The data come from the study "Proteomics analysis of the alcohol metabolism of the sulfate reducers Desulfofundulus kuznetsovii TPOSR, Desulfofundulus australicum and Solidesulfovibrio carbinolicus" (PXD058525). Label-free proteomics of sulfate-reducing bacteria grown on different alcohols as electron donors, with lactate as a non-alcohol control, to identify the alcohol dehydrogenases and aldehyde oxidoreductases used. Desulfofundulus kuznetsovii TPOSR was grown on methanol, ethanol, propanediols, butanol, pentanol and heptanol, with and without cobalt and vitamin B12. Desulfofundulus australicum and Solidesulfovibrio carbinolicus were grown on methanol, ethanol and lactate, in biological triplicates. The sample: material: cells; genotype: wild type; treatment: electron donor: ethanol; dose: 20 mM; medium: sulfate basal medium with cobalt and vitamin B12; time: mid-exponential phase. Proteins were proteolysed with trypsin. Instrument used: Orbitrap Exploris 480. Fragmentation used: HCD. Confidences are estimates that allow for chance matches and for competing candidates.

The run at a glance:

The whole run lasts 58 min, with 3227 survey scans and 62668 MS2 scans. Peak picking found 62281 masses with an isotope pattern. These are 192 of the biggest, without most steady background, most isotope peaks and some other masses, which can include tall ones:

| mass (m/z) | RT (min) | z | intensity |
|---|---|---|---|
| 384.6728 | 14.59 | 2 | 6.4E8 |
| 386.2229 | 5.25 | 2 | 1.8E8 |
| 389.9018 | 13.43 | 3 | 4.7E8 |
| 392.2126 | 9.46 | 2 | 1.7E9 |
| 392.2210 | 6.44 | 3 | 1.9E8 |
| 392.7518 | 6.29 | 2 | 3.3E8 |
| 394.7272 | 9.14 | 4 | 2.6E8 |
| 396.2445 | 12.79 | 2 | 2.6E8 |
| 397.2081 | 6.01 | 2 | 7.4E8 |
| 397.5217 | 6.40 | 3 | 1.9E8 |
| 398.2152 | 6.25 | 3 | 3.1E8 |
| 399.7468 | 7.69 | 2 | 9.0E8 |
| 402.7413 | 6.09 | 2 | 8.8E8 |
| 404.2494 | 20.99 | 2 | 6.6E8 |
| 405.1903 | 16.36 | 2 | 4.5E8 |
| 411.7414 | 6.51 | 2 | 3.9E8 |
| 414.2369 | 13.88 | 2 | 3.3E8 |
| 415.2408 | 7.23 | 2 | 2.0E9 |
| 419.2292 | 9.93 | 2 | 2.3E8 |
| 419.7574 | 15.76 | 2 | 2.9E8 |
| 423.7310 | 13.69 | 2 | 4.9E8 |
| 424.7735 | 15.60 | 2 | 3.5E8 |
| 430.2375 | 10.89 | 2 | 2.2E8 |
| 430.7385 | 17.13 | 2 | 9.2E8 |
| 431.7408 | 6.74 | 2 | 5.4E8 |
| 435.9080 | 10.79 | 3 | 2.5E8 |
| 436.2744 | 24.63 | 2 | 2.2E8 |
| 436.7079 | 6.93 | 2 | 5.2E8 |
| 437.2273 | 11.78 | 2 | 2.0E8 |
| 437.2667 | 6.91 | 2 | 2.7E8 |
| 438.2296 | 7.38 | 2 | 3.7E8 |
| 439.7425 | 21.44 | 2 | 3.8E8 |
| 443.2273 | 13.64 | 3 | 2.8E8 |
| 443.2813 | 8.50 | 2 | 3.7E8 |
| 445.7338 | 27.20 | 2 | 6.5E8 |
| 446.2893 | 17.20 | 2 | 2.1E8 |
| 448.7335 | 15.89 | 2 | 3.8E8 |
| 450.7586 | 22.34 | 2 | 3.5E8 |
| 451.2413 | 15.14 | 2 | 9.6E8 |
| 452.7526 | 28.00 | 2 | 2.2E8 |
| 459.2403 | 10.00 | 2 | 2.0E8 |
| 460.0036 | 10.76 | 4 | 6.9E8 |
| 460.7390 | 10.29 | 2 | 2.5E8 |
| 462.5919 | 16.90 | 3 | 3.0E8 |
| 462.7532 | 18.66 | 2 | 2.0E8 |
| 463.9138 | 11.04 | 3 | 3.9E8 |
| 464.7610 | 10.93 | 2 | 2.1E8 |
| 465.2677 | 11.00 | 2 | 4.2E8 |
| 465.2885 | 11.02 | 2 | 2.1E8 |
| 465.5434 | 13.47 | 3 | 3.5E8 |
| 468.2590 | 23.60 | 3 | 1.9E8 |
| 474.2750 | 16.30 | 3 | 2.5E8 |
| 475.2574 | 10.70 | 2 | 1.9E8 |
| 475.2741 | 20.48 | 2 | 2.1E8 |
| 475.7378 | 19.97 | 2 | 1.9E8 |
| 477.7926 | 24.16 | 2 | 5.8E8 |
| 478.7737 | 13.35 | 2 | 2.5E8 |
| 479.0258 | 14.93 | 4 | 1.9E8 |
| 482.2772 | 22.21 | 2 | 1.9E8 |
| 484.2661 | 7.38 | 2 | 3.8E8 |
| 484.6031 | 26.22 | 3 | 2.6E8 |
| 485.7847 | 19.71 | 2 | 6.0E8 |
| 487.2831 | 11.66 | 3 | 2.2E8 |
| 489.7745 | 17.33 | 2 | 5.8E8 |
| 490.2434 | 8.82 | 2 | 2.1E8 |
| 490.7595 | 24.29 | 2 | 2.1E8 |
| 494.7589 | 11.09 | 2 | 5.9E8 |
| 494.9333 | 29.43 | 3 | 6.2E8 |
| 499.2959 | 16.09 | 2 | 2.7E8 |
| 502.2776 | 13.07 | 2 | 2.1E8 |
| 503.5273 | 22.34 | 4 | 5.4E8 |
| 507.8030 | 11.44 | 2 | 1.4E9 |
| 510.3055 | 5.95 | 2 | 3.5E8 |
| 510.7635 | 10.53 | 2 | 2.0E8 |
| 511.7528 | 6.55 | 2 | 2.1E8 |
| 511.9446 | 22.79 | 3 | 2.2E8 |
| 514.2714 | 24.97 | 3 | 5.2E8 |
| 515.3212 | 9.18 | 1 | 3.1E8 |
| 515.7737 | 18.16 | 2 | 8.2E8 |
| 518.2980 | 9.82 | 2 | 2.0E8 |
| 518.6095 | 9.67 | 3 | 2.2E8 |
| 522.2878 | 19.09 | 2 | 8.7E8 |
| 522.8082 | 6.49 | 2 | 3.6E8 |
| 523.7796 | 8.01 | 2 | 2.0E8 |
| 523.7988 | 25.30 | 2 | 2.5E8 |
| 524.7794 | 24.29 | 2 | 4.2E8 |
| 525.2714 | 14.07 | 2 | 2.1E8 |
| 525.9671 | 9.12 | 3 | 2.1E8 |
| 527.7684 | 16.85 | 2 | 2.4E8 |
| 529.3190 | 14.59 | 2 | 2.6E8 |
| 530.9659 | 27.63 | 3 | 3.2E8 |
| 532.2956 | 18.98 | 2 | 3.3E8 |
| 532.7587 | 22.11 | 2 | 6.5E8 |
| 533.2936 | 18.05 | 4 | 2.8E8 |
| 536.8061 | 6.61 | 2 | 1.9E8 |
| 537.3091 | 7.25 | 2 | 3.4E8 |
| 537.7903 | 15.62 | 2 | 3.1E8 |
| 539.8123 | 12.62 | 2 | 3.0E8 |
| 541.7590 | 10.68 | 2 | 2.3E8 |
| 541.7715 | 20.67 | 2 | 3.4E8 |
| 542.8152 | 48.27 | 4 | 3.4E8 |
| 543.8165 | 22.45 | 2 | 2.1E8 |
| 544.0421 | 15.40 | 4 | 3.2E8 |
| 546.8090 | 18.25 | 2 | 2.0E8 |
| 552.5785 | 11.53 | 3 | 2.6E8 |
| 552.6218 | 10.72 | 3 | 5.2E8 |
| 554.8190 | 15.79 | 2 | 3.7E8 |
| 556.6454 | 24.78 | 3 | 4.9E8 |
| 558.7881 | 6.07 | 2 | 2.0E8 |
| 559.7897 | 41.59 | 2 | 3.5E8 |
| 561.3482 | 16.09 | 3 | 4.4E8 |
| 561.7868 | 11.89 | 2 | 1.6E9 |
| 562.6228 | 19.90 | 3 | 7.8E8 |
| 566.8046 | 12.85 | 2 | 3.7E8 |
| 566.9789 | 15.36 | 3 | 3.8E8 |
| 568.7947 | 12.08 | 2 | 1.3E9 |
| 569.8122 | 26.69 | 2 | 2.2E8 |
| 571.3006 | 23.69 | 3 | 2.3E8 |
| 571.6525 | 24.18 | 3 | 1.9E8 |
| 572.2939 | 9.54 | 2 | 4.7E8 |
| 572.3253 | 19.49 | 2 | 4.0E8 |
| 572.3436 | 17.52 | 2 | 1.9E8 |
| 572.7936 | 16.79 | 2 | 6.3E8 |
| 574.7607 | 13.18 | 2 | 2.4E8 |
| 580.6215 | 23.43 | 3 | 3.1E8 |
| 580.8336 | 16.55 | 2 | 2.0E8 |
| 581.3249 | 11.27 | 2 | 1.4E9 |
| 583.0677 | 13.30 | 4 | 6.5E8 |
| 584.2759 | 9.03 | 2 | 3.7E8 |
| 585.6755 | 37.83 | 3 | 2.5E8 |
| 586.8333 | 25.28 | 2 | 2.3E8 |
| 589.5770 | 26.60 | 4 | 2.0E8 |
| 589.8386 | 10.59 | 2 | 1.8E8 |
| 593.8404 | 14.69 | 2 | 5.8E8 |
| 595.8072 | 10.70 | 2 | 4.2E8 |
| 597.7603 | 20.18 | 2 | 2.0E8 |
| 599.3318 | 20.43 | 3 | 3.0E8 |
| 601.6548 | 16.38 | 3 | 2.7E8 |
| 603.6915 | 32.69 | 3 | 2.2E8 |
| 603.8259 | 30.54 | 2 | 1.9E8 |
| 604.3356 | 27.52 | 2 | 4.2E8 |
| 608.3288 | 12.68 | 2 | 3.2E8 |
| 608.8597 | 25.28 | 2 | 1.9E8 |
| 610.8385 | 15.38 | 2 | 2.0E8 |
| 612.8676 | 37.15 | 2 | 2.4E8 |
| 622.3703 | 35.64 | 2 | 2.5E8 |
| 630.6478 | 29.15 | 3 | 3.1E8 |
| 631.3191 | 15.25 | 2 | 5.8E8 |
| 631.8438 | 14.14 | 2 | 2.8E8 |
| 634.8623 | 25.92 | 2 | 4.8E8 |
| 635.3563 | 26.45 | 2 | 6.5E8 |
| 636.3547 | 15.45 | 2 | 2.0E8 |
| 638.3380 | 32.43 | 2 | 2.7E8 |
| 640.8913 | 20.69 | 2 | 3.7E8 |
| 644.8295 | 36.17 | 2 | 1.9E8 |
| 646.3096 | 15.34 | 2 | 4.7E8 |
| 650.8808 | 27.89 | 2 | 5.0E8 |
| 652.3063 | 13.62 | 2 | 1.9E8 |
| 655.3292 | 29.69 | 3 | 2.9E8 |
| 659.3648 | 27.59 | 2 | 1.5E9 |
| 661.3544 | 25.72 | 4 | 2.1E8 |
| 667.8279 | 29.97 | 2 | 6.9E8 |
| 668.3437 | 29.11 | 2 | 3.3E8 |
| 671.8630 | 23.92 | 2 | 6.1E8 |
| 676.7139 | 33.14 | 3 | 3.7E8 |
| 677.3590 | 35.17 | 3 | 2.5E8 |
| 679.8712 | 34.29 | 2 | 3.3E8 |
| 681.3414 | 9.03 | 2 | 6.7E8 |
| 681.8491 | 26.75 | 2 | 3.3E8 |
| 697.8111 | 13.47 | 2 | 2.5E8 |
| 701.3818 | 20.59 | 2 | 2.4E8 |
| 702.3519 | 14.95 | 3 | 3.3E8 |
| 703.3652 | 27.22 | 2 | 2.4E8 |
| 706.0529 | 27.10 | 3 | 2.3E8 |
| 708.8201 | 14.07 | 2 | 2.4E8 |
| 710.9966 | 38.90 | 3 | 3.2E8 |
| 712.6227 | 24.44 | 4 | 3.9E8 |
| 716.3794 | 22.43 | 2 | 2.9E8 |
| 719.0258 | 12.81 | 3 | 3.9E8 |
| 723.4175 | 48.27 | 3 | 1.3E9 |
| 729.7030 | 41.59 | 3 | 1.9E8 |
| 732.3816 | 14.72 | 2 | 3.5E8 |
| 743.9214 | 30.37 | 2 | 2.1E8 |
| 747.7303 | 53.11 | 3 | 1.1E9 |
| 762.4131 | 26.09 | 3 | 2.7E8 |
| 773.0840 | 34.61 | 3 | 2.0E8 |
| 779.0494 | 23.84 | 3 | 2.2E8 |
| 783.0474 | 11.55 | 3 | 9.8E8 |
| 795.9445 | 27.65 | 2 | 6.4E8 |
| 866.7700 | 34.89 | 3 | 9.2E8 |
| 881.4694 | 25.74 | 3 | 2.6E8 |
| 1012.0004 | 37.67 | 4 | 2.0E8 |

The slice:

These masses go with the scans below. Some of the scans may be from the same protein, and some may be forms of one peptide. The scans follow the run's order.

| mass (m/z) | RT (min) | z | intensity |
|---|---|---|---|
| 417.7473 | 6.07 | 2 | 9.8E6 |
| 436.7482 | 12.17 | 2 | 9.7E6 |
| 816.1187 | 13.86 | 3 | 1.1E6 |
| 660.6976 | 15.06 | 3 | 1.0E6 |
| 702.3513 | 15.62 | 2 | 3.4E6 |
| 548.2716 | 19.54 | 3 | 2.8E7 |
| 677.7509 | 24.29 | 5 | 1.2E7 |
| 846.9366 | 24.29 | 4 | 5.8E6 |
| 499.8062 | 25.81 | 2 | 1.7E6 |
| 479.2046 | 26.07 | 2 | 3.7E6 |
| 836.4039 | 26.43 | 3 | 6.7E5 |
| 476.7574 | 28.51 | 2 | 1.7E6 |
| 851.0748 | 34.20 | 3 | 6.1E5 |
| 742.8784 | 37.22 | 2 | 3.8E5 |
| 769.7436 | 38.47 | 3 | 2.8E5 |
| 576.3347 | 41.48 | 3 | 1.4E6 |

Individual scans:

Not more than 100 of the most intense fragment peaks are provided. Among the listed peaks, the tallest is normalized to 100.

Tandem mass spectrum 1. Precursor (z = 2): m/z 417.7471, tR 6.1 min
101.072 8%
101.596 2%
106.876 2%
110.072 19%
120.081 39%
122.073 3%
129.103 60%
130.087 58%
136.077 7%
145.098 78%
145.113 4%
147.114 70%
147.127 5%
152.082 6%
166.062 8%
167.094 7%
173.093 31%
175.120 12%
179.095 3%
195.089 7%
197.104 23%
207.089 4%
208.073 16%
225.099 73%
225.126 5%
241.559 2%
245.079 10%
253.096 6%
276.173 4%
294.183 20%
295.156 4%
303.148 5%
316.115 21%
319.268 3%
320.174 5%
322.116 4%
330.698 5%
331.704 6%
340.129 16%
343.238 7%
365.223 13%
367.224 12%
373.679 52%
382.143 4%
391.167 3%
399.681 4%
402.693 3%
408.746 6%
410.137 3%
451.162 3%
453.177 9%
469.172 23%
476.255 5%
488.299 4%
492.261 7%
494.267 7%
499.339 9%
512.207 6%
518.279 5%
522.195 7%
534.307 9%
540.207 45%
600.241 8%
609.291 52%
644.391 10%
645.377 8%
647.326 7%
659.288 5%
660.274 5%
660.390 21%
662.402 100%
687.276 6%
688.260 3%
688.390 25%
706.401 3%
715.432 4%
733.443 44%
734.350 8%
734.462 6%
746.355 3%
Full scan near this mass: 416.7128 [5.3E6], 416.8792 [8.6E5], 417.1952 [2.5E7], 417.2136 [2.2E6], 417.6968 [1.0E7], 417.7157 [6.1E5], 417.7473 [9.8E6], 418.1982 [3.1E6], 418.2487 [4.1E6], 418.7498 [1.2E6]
Peak identities: {"147.114": "y1", "343.238": "y3", "499.339": "y4", "662.402": "y5", "331.704": "y5^2", "733.443": "y6", "367.224": "y6^2", "173.093": "b2", "492.261": "b4", "295.156": "b5^2", "688.390": "b6", "129.103": "y1-H2O", "130.087": "y1-NH3", "645.377": "y5-NH3", "145.098": "a2", "660.390": "a6", "408.746": "prec-H2O^2", "136.077": "Y immonium"}
Call: TAYRPVK (confidence 99%)
From: Chemotaxis protein (C3Y92_12585, A0A4P6HLF4, Solidesulfovibrio carbinolicus)
Probably co-isolated: SHDEAFK, 2+, precursor 417.20. Ions: b2 225.099, y2 294.183, b3 340.129, y3 365.223, b4 469.172, y4 494.267, b5 540.207, y5 609.291, b6 687.276, y6 746.355

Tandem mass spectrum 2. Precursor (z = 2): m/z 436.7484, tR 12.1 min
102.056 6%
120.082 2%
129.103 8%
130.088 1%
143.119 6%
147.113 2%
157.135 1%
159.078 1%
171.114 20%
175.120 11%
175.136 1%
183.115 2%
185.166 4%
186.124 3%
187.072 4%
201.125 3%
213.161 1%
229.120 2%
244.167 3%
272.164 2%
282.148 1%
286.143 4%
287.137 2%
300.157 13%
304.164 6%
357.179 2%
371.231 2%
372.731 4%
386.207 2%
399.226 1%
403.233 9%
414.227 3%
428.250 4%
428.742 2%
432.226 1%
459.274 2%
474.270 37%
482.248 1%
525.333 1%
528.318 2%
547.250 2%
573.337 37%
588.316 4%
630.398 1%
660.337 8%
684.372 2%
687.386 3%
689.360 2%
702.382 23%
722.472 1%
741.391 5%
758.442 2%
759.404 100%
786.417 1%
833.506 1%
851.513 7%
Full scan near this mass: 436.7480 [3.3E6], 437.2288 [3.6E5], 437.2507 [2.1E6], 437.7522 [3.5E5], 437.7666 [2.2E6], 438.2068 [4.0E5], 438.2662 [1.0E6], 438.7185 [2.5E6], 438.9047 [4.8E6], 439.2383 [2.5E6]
Peak identities: {"175.120": "y1", "304.164": "y2", "403.233": "y3", "474.270": "y4", "573.337": "y5", "702.382": "y6", "759.404": "y7", "171.114": "b2", "300.157": "b3", "399.226": "b4", "287.137": "y2-NH3", "386.207": "y3-NH3", "684.372": "y6-H2O", "741.391": "y7-H2O", "282.148": "b3-H2O", "143.119": "a2", "272.164": "a3", "371.231": "a4", "201.125": "internal EV-CO", "229.120": "internal EV", "357.179": "internal GEVA", "102.056": "E immonium"}
Call: IGEVAVER (confidence 99%)
From: Uncharacterized protein (C3Y92_18380, A0A4P6HP86, Solidesulfovibrio carbinolicus)
Probably co-isolated: ADVENLGR, 2+, precursor 437.23. Ions: b2 187.072, b3 286.143, y4 459.274, y5 588.316, y6 687.386

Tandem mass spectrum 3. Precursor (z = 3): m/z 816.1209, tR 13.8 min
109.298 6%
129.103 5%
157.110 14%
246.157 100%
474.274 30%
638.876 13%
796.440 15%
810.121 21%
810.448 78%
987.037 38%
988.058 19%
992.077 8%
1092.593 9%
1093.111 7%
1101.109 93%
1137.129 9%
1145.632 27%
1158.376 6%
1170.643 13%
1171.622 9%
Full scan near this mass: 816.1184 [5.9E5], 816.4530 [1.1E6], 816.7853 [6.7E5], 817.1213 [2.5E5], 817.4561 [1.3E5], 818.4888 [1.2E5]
Peak identities: {"246.157": "y2", "474.274": "y4", "1170.643": "y12", "1145.632": "y25^2", "638.876": "b14^2", "1101.109": "b24^2", "157.110": "y1-H2O", "1137.129": "y25-NH3^2", "1092.593": "b24-NH3^2", "810.121": "prec-H2O^3", "810.448": "prec-NH3^3"}
Call: RPAAAARPSGAAAKPASGVGIDLDAR (confidence 60%)
From: Chemotaxis protein (C3Y92_12585, A0A4P6HLF4, Solidesulfovibrio carbinolicus), if the peptide is right

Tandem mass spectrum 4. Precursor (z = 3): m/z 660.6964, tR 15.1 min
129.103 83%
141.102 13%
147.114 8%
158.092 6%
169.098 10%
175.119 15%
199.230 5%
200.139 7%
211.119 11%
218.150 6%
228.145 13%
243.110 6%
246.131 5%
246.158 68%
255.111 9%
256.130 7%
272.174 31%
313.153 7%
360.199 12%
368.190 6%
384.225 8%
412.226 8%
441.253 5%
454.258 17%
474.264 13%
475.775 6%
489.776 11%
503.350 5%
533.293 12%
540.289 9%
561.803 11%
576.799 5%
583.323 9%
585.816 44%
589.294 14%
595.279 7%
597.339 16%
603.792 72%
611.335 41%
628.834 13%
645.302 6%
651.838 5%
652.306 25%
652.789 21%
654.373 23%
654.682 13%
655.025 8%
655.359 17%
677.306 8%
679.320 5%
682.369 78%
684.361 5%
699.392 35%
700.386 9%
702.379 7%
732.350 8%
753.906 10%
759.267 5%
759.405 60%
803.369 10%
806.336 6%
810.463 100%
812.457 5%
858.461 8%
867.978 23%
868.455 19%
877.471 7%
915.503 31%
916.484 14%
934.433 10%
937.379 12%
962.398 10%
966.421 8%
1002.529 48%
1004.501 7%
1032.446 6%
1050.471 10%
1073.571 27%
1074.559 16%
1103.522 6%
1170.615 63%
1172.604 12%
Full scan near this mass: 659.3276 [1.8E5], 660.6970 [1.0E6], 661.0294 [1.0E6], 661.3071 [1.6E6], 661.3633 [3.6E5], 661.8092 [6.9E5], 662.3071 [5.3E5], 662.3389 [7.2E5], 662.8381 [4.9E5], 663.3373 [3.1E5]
Peak identities: {"175.119": "y1", "246.158": "y2", "474.264": "y4", "589.294": "y5", "702.379": "y6", "759.405": "y7", "858.461": "y8", "915.503": "y9", "1002.529": "y10", "1073.571": "y11", "1170.615": "y12", "585.816": "y12^2", "228.145": "b2", "412.226": "b4", "540.289": "b6", "611.335": "b7", "682.369": "b8", "810.463": "b9", "454.258": "b10^2", "489.776": "b11^2", "533.293": "b12^2", "561.803": "b13^2", "753.906": "b17^2", "158.092": "y1-NH3", "684.361": "y6-H2O", "576.799": "y12-H2O^2", "868.455": "y19-NH3^2", "211.119": "b2-NH3", "654.373": "a8", "654.682": "prec-H2O^3", "655.025": "prec-NH3^3", "141.102": "internal PA-CO", "169.098": "internal PA", "200.139": "internal AK", "256.130": "internal PAS", "313.153": "internal PSGA", "384.225": "internal KPAS", "655.359": "prec-NH3^3+i"}
Call: ARPSGAAAKPASGVGIDLDAR (confidence 99%)
From: Chemotaxis protein (C3Y92_12585, A0A4P6HLF4, Solidesulfovibrio carbinolicus)

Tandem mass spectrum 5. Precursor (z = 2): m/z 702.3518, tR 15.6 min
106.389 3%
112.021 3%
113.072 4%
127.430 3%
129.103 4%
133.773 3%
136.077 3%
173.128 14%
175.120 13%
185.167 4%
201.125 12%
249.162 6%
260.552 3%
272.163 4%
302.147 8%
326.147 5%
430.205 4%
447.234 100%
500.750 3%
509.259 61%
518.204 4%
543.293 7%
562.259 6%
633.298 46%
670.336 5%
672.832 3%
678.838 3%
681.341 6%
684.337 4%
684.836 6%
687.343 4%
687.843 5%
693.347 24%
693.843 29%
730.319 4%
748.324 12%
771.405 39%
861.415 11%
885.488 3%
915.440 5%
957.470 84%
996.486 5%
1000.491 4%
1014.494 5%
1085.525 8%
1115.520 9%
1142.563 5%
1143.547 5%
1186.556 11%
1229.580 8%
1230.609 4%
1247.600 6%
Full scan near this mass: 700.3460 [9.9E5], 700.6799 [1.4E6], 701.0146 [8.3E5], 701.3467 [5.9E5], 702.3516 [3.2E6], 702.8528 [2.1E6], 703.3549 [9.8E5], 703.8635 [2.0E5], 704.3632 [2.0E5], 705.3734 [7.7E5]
Peak identities: {"175.120": "y1", "447.234": "y5", "562.259": "y6", "633.298": "y7", "748.324": "y8", "861.415": "y9", "509.259": "y10^2", "201.125": "b2", "272.163": "b3", "543.293": "b5", "771.405": "b7", "957.470": "b9", "1014.494": "b10", "1085.525": "b11", "1142.563": "b12", "1229.580": "b13", "302.147": "y3-NH3", "430.205": "y5-NH3", "730.319": "y8-H2O", "1000.491": "y10-NH3", "500.750": "y10-NH3^2", "1115.520": "y11-NH3", "1186.556": "y12-NH3", "996.486": "b10-H2O", "173.128": "a2", "693.347": "prec-H2O^2", "693.843": "prec-NH3^2"}
Call: SLADRLDADGAGSR (confidence 99%)
From: Uncharacterized protein (C3Y92_18380, A0A4P6HP86, Solidesulfovibrio carbinolicus)

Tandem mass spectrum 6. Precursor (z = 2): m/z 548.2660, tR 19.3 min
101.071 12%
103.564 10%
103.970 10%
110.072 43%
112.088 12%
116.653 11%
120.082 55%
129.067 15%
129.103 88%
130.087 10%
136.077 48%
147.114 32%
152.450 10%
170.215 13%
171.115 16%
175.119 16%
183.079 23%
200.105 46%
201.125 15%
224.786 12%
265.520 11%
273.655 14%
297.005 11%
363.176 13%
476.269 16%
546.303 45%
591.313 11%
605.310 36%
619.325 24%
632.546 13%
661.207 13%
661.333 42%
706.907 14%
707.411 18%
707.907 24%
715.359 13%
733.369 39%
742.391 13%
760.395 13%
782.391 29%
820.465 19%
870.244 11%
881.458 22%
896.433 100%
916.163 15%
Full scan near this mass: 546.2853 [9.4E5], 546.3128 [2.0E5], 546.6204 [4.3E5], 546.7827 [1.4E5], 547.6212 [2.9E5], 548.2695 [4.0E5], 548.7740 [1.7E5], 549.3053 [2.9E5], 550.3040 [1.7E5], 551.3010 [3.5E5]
Peak identities: {"175.119": "y1", "476.269": "y4", "605.310": "y5", "733.369": "y6", "896.433": "y7", "200.105": "b2", "715.359": "y6-H2O", "183.079": "b2-NH3", "101.071": "Q immonium", "112.088": "R-NH3 immonium", "136.077": "Y immonium"}
Call: AQYQELMGR (confidence 90%)
From: Uncharacterized protein (C3Y92_18380, A0A4P6HP86, Solidesulfovibrio carbinolicus)

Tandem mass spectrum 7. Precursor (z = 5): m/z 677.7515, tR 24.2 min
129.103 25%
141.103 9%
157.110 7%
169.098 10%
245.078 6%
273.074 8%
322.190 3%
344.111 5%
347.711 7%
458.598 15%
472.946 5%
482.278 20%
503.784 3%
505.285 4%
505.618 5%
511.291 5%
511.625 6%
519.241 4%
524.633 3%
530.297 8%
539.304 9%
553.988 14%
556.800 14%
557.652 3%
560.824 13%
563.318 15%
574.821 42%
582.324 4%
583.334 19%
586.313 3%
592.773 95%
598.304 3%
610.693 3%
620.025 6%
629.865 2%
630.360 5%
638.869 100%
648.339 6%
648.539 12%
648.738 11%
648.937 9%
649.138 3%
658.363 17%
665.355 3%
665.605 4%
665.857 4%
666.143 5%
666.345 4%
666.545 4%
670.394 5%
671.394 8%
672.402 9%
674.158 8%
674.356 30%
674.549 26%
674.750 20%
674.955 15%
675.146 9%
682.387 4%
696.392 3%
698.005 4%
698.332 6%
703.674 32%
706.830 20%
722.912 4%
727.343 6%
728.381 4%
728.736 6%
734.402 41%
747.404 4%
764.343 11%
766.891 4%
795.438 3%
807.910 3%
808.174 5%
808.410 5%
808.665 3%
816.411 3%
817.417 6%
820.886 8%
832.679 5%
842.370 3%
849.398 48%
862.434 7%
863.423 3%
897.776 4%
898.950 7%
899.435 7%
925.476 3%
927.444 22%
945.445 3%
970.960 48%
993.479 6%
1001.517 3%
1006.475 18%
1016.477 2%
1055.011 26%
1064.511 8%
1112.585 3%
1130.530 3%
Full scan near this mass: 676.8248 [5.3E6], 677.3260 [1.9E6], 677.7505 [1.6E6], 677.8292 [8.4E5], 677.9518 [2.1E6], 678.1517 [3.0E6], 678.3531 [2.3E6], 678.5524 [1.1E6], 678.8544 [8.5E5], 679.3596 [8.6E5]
Peak identities: {"322.190": "y2", "598.304": "y4", "727.343": "y5", "842.370": "y6", "592.773": "y9^2", "706.830": "y11^2", "764.343": "y12^2", "820.886": "y13^2", "849.398": "y14^2", "927.444": "y16^2", "970.960": "y17^2", "1006.475": "y18^2", "1055.011": "y19^2", "703.674": "y19^3", "817.417": "y23^3", "897.776": "y26^3", "347.711": "b7^2", "503.784": "b11^2", "539.304": "b12^2", "574.821": "b13^2", "638.869": "b14^2", "458.598": "b15^3", "722.912": "b16^2", "482.278": "b16^3", "511.291": "b17^3", "530.297": "b18^3", "563.318": "b19^3", "582.324": "b20^3", "620.025": "b21^3", "658.363": "b22^3", "734.402": "b24^3", "629.865": "b14-H2O^2", "630.360": "b14-NH3^2", "674.158": "prec-H2O^5", "141.103": "internal PA-CO", "169.098": "internal PA", "245.078": "internal DE", "511.625": "b17^3+i"}
Call: RPAAAARPSGAAAKPASGVGIDLDARDDEFERF (confidence 99%)
From: Chemotaxis protein (C3Y92_12585, A0A4P6HLF4, Solidesulfovibrio carbinolicus)

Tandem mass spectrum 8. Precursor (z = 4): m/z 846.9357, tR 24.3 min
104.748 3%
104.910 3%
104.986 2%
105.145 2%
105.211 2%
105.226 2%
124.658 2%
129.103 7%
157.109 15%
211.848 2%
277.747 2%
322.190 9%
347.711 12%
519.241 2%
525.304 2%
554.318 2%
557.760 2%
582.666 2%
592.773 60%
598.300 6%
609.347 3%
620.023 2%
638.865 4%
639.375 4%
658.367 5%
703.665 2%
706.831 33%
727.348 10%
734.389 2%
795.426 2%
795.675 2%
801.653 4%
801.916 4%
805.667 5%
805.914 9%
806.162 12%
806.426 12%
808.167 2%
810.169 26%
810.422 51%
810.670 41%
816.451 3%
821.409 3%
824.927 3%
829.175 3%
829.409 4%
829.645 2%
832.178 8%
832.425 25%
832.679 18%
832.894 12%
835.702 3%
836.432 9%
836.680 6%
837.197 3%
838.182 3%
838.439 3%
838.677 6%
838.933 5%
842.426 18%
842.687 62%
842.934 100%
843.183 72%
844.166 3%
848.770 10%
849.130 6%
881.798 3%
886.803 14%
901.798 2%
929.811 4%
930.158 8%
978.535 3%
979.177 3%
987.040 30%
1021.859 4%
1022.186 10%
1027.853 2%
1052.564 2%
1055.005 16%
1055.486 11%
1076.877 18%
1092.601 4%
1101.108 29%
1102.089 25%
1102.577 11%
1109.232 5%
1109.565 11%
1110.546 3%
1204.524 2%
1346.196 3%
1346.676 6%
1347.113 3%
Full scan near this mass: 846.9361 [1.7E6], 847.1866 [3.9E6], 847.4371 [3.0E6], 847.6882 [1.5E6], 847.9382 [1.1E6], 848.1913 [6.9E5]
Same neutral mass as scan 7, in a different charge state and at about the same time. Recurring here: scan 7's b24^3, y2, y4, y5, y9^2, y11^2, y19^2 and y19^3.
Peak identities: {"322.190": "y2", "598.300": "y4", "727.348": "y5", "592.773": "y9^2", "706.831": "y11^2", "1055.005": "y19^2", "703.665": "y19^3", "836.432": "y24^3", "1076.877": "y32^3", "347.711": "b7^2", "638.865": "b14^2", "620.023": "b21^3", "987.040": "b22^2", "658.367": "b22^3", "1101.108": "b24^2", "734.389": "b24^3", "886.803": "b28^3", "929.811": "b29^3", "1021.859": "b31^3", "1110.546": "y20-NH3^2", "978.535": "b22-NH3^2", "1092.601": "b24-NH3^2", "842.426": "prec-H2O^4", "842.687": "prec-NH3^4", "842.934": "prec-NH3^4+i", "843.183": "prec-NH3^4+2i", "1022.186": "b31^3+i"}
Call: RPAAAARPSGAAAKPASGVGIDLDARDDEFERF (confidence 90%)
From: Chemotaxis protein (C3Y92_12585, A0A4P6HLF4, Solidesulfovibrio carbinolicus)

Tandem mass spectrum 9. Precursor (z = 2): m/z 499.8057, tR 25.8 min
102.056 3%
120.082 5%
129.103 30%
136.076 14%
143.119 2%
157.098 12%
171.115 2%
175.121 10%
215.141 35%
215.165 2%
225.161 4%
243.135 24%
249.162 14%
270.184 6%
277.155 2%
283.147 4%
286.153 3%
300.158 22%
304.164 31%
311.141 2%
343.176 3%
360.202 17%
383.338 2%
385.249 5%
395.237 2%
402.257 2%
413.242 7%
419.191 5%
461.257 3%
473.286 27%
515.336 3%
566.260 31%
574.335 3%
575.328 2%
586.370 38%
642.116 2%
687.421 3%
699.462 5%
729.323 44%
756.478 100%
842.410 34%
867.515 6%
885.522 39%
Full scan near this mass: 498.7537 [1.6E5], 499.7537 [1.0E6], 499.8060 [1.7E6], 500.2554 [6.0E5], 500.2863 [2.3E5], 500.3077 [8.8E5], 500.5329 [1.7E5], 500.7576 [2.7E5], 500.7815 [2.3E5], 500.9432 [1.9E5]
Peak identities: {"175.121": "y1", "360.202": "y3", "473.286": "y4", "586.370": "y5", "699.462": "y6", "756.478": "y7", "885.522": "y8", "243.135": "b2", "300.158": "b3", "413.242": "b4", "286.153": "y2-NH3", "343.176": "y3-NH3", "867.515": "y8-H2O", "215.141": "a2", "385.249": "a4", "143.119": "internal GL-CO", "171.115": "internal GL", "102.056": "E immonium"}
Call: IEGLLLGQR (confidence 99%)
From: Uncharacterized protein (C3Y92_18380, A0A4P6HP86, Solidesulfovibrio carbinolicus)
Probably co-isolated: GVLYFDER, 2+, precursor 499.75. Ions: b2 157.098, b3 270.184, y2 304.164, y3 419.191, y4 566.260, y5 729.323, y6 842.410

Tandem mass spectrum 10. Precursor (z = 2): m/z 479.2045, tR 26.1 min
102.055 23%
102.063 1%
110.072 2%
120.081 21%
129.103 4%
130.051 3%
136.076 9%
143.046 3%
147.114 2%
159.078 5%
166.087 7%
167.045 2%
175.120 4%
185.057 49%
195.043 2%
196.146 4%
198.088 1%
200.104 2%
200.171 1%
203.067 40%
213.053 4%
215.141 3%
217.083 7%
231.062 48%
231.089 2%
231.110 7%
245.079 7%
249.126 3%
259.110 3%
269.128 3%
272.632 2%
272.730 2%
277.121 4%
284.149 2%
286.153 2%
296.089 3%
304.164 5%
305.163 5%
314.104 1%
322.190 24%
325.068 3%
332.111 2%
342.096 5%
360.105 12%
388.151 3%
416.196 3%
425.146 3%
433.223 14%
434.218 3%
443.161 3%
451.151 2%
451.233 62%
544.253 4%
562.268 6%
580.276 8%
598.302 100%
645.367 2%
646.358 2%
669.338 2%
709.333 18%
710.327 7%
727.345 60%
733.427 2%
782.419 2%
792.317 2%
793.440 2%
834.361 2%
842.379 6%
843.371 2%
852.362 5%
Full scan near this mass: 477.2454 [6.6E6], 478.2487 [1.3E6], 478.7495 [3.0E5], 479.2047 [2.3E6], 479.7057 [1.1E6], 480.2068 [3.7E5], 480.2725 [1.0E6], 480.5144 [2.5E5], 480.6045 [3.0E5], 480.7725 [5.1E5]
Against scan 8, the neutral mass is about 2427.32 Da lighter. The peaks in common include scan 8's y2, y4 and y5.
Peak identities: {"166.087": "y1", "322.190": "y2", "451.233": "y3", "598.302": "y4", "727.345": "y5", "842.379": "y6", "231.062": "b2", "360.105": "b3", "792.317": "b6", "305.163": "y2-NH3", "433.223": "y3-H2O", "709.333": "y5-H2O", "213.053": "b2-H2O", "342.096": "b3-H2O", "388.151": "b6-NH3^2", "203.067": "a2", "332.111": "a3", "217.083": "internal DE-CO", "245.079": "internal DE", "249.126": "internal EF-CO", "259.110": "internal EF-H2O", "277.121": "internal EF", "286.153": "internal ER", "562.268": "internal EFER", "102.055": "E immonium", "120.081": "F immonium"}
Call: DDEFERF (confidence 99%)
From: Chemotaxis protein (C3Y92_12585, A0A4P6HLF4, Solidesulfovibrio carbinolicus)

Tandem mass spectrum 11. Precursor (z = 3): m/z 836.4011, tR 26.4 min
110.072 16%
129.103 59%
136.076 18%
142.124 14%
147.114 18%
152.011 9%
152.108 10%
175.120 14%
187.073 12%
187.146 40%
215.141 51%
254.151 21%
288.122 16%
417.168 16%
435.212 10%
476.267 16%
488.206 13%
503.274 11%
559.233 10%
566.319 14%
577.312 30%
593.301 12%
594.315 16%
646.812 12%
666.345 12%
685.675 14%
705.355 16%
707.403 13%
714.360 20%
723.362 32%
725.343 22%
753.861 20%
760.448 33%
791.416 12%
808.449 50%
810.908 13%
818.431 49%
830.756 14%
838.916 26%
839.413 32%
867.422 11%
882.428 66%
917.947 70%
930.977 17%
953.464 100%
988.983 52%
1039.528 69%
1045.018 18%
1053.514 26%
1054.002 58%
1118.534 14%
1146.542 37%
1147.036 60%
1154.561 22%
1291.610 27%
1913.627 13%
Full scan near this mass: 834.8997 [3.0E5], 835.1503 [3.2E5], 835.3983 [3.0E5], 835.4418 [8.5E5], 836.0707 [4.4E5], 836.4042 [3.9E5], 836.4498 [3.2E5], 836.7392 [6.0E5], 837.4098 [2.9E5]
Peak identities: {"175.120": "y1", "714.360": "y6", "1039.528": "y9", "1154.561": "y10", "1291.610": "y11", "725.343": "y13^2", "753.861": "y14^2", "838.916": "y16^2", "882.428": "y17^2", "917.947": "y18^2", "953.464": "y19^2", "988.983": "y20^2", "1053.514": "y21^2", "1146.542": "y23^2", "215.141": "b2", "254.151": "b3-H2O", "187.146": "a2", "187.073": "internal GE", "288.122": "internal TGE", "417.168": "internal TGEE", "110.072": "H immonium", "136.076": "Y immonium", "839.413": "y16^2+i", "1147.036": "y23^2+i"}
Call: LTGEEAAASGLGSAHDPVEYAAYAR isolated at M+1 (confidence 90%)
From: Uncharacterized protein (C3Y92_18380, A0A4P6HP86, Solidesulfovibrio carbinolicus)

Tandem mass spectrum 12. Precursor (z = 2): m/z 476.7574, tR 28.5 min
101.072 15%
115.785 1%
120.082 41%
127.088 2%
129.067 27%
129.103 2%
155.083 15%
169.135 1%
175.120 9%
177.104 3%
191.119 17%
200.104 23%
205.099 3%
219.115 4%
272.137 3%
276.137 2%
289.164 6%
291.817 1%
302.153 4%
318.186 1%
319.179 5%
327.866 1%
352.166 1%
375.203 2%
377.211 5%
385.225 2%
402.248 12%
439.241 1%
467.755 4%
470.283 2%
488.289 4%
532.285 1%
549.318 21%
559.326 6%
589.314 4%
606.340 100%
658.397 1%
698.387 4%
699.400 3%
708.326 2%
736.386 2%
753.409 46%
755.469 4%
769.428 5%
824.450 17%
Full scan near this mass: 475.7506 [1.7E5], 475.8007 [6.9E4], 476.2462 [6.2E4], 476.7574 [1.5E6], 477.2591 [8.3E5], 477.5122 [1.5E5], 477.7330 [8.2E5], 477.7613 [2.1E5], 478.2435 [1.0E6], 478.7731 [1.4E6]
Peak identities: {"175.120": "y1", "289.164": "y2", "402.248": "y3", "549.318": "y4", "606.340": "y5", "753.409": "y6", "377.211": "y6^2", "824.450": "y7", "129.067": "b2", "200.104": "b3", "272.137": "y2-NH3", "385.225": "y3-NH3", "589.314": "y5-NH3", "736.386": "y6-NH3", "101.072": "a2", "467.755": "prec-H2O^2", "177.104": "internal FG-CO", "191.119": "internal AF-CO", "205.099": "internal FG", "219.115": "internal AF", "276.137": "internal AFG", "318.186": "internal GFL", "352.166": "internal FGF", "375.203": "internal FLN", "120.082": "F immonium"}
Call: GAAFGFLNR (confidence 99%)
From: Lipoprotein signal peptidase (lspA, A0A4P6I1J5, Solidesulfovibrio carbinolicus)

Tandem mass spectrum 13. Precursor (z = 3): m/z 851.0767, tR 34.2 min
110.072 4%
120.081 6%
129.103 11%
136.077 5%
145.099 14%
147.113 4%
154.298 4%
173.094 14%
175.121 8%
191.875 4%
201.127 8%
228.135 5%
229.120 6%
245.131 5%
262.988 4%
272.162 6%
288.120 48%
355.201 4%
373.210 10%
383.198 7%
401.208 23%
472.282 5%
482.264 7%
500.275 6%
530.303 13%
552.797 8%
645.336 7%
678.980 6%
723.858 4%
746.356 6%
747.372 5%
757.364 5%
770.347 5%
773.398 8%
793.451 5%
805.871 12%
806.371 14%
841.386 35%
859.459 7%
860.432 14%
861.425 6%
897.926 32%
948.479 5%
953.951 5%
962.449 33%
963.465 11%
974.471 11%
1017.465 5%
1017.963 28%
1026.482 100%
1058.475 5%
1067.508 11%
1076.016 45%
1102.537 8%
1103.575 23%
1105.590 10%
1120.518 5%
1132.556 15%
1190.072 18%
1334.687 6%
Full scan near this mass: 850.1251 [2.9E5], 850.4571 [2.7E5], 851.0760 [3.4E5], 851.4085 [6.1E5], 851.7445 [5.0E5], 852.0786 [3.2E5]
Peak identities: {"175.121": "y1", "530.303": "y4", "645.336": "y5", "773.398": "y7", "860.432": "y8", "974.471": "y9", "1102.537": "y10", "770.347": "y14^2", "805.871": "y15^2", "841.386": "y16^2", "897.926": "y17^2", "962.449": "y18^2", "1026.482": "y19^2", "1076.016": "y20^2", "1132.556": "y21^2", "1190.072": "y22^2", "173.094": "b2", "288.120": "b3", "401.208": "b4", "500.275": "b5", "953.951": "y18-NH3^2", "1017.465": "y19-H2O^2", "1017.963": "y19-NH3^2", "1067.508": "y20-NH3^2", "383.198": "b4-H2O", "482.264": "b5-H2O", "145.099": "a2", "373.210": "a4", "472.282": "a5", "201.127": "internal DL-CO", "228.135": "internal VQ", "229.120": "internal DL", "806.371": "y15^2+i"}
Call: TADLVQEIAAASQEQNSGADQINR + a sodium ion in place of a proton (+21.982 Da) (site open) (confidence 90%)
From: Chemotaxis protein (C3Y92_12585, A0A4P6HLF4, Solidesulfovibrio carbinolicus)

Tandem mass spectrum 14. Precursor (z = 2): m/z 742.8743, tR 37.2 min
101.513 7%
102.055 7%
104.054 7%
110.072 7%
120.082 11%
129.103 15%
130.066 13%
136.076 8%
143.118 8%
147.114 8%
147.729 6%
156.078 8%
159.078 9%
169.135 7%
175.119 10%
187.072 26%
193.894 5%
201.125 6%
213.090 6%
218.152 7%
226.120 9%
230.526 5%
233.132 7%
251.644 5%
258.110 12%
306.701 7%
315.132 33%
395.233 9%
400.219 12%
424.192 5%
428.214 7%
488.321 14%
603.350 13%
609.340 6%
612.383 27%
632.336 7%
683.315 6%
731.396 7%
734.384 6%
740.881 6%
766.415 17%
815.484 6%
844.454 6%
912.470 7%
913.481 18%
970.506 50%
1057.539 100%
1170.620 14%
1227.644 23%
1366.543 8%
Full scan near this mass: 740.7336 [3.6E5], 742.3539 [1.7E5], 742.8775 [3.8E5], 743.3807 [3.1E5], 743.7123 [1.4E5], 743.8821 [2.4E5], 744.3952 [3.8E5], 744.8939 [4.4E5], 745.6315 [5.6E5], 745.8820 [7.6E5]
Peak identities: {"175.119": "y1", "488.321": "y4", "603.350": "y5", "766.415": "y6", "913.481": "y7", "970.506": "y8", "1057.539": "y9", "1170.620": "y10", "1227.644": "y11", "187.072": "b2", "258.110": "b3", "315.132": "b4", "428.214": "b5", "159.078": "a2", "400.219": "a5", "201.125": "internal LS", "120.082": "F immonium", "136.076": "Y immonium"}
Call: DAAGLSGFYDTVLR (confidence 99%)
From: Uncharacterized protein (C3Y92_18380, A0A4P6HP86, Solidesulfovibrio carbinolicus)

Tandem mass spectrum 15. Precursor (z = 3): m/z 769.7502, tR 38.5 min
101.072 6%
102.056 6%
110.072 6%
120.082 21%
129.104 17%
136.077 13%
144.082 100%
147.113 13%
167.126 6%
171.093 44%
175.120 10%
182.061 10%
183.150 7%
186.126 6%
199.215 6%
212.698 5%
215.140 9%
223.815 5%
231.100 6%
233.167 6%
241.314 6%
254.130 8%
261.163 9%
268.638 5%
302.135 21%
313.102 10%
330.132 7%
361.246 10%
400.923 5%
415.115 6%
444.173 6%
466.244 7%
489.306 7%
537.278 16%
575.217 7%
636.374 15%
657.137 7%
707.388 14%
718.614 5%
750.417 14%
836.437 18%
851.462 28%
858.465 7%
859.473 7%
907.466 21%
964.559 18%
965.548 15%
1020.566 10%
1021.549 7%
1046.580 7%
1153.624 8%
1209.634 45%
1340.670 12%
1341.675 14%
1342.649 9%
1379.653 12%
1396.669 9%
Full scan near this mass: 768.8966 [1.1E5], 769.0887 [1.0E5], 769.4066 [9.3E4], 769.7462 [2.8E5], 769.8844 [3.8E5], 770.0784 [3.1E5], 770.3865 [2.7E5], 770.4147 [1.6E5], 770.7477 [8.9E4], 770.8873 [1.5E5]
Peak identities: {"175.120": "y1", "466.244": "y3", "537.278": "y4", "707.388": "y6", "836.437": "y7", "907.466": "y8", "1020.566": "y9", "261.163": "b2", "858.465": "b8", "233.167": "a2", "302.135": "internal TEA", "101.072": "Q immonium", "102.056": "E immonium", "120.082": "F immonium", "136.077": "Y immonium", "859.473": "b8+i"}
Call: FLVEQGAITEAQLAEGLAYQR (confidence 90%)
From: Uncharacterized protein (C3Y92_18380, A0A4P6HP86, Solidesulfovibrio carbinolicus)

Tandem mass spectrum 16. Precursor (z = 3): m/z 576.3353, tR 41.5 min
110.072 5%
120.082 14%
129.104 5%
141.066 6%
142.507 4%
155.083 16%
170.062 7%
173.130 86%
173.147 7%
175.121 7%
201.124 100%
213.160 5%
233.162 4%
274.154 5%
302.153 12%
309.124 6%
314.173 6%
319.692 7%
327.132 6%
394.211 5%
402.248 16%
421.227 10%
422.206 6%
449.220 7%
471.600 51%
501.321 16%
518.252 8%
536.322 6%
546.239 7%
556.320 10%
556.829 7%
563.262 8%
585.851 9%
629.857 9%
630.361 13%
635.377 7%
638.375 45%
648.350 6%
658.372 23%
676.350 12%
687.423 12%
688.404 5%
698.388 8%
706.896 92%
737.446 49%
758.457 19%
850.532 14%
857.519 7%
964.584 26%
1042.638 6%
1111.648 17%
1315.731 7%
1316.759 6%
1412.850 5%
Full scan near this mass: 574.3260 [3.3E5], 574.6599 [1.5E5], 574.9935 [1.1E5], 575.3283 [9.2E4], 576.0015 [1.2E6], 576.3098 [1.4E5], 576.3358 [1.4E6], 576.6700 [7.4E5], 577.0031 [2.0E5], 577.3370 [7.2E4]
Peak identities: {"175.121": "y1", "402.248": "y3", "501.321": "y4", "638.375": "y5", "319.692": "y5^2", "737.446": "y6", "850.532": "y7", "964.584": "y8", "1111.648": "y9", "556.320": "y9^2", "629.857": "y10^2", "1315.731": "y11", "658.372": "y11^2", "706.896": "y12^2", "471.600": "y12^3", "201.124": "b2", "698.388": "y12-NH3^2", "173.130": "a2", "155.083": "internal PG", "213.160": "internal VI", "302.153": "internal PGF", "449.220": "internal PGFF", "563.262": "internal PGFFN", "676.350": "internal PGFFNI", "110.072": "H immonium", "120.082": "F immonium", "630.361": "y10^2+i"}
Call: TVIPGFFNIVHVLNR isolated at M+1 (confidence 99%)
From: Lipoprotein signal peptidase (lspA, A0A4P6I1J5, Solidesulfovibrio carbinolicus)

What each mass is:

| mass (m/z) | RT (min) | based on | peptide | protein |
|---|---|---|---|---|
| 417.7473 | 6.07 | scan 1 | TAYRPVK | Chemotaxis protein (A0A4P6HLF4) |
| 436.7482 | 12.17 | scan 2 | IGEVAVER | Uncharacterized protein (A0A4P6HP86) |
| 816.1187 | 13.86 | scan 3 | RPAAAARPSGAAAKPASGVGIDLDAR (uncertain) | Chemotaxis protein (A0A4P6HLF4), if the peptide is right |
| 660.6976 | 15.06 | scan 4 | ARPSGAAAKPASGVGIDLDAR | Chemotaxis protein (A0A4P6HLF4) |
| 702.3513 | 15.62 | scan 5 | SLADRLDADGAGSR | Uncharacterized protein (A0A4P6HP86) |
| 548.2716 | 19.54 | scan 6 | AQYQELMGR | Uncharacterized protein (A0A4P6HP86) |
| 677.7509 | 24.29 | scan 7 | RPAAAARPSGAAAKPASGVGIDLDARDDEFERF | Chemotaxis protein (A0A4P6HLF4) |
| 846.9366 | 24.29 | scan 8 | RPAAAARPSGAAAKPASGVGIDLDARDDEFERF | Chemotaxis protein (A0A4P6HLF4) |
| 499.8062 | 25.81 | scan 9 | IEGLLLGQR | Uncharacterized protein (A0A4P6HP86) |
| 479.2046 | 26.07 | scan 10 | DDEFERF | Chemotaxis protein (A0A4P6HLF4) |
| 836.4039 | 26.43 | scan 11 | LTGEEAAASGLGSAHDPVEYAAYAR isolated at M+1 | Uncharacterized protein (A0A4P6HP86) |
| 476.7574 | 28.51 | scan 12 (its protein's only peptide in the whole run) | GAAFGFLNR | lspA (rests on one peptide) |
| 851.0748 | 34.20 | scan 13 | TADLVQEIAAASQEQNSGADQINR plus a sodium ion in place of a proton (+21.982 Da), site not determined | Chemotaxis protein (A0A4P6HLF4) |
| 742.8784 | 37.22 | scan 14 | DAAGLSGFYDTVLR | Uncharacterized protein (A0A4P6HP86) |
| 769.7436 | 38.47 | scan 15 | FLVEQGAITEAQLAEGLAYQR | Uncharacterized protein (A0A4P6HP86) |
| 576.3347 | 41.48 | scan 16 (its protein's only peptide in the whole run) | TVIPGFFNIVHVLNR isolated at M+1 | lspA (rests on one peptide) |

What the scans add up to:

- Scans 1, 4, 7, 8, 10 and 13: 5 peptides of Chemotaxis protein (C3Y92_12585, A0A4P6HLF4, Solidesulfovibrio carbinolicus). These scans cover residues 558-581, 631-637 and 645-677 of its 677 residues. Scan 3 may belong here too.
- Scans 2, 5, 6, 9, 11, 14 and 15: 7 peptides of Uncharacterized protein (C3Y92_18380, A0A4P6HP86, Solidesulfovibrio carbinolicus). These scans cover residues 7-27, 33-40, 104-112, 151-184 and 195-222 of its 276 residues.
- Scans 12 and 16: 2 peptides of Lipoprotein signal peptidase (lspA, A0A4P6I1J5, Solidesulfovibrio carbinolicus). These scans cover residues 37-60 of its 163 residues.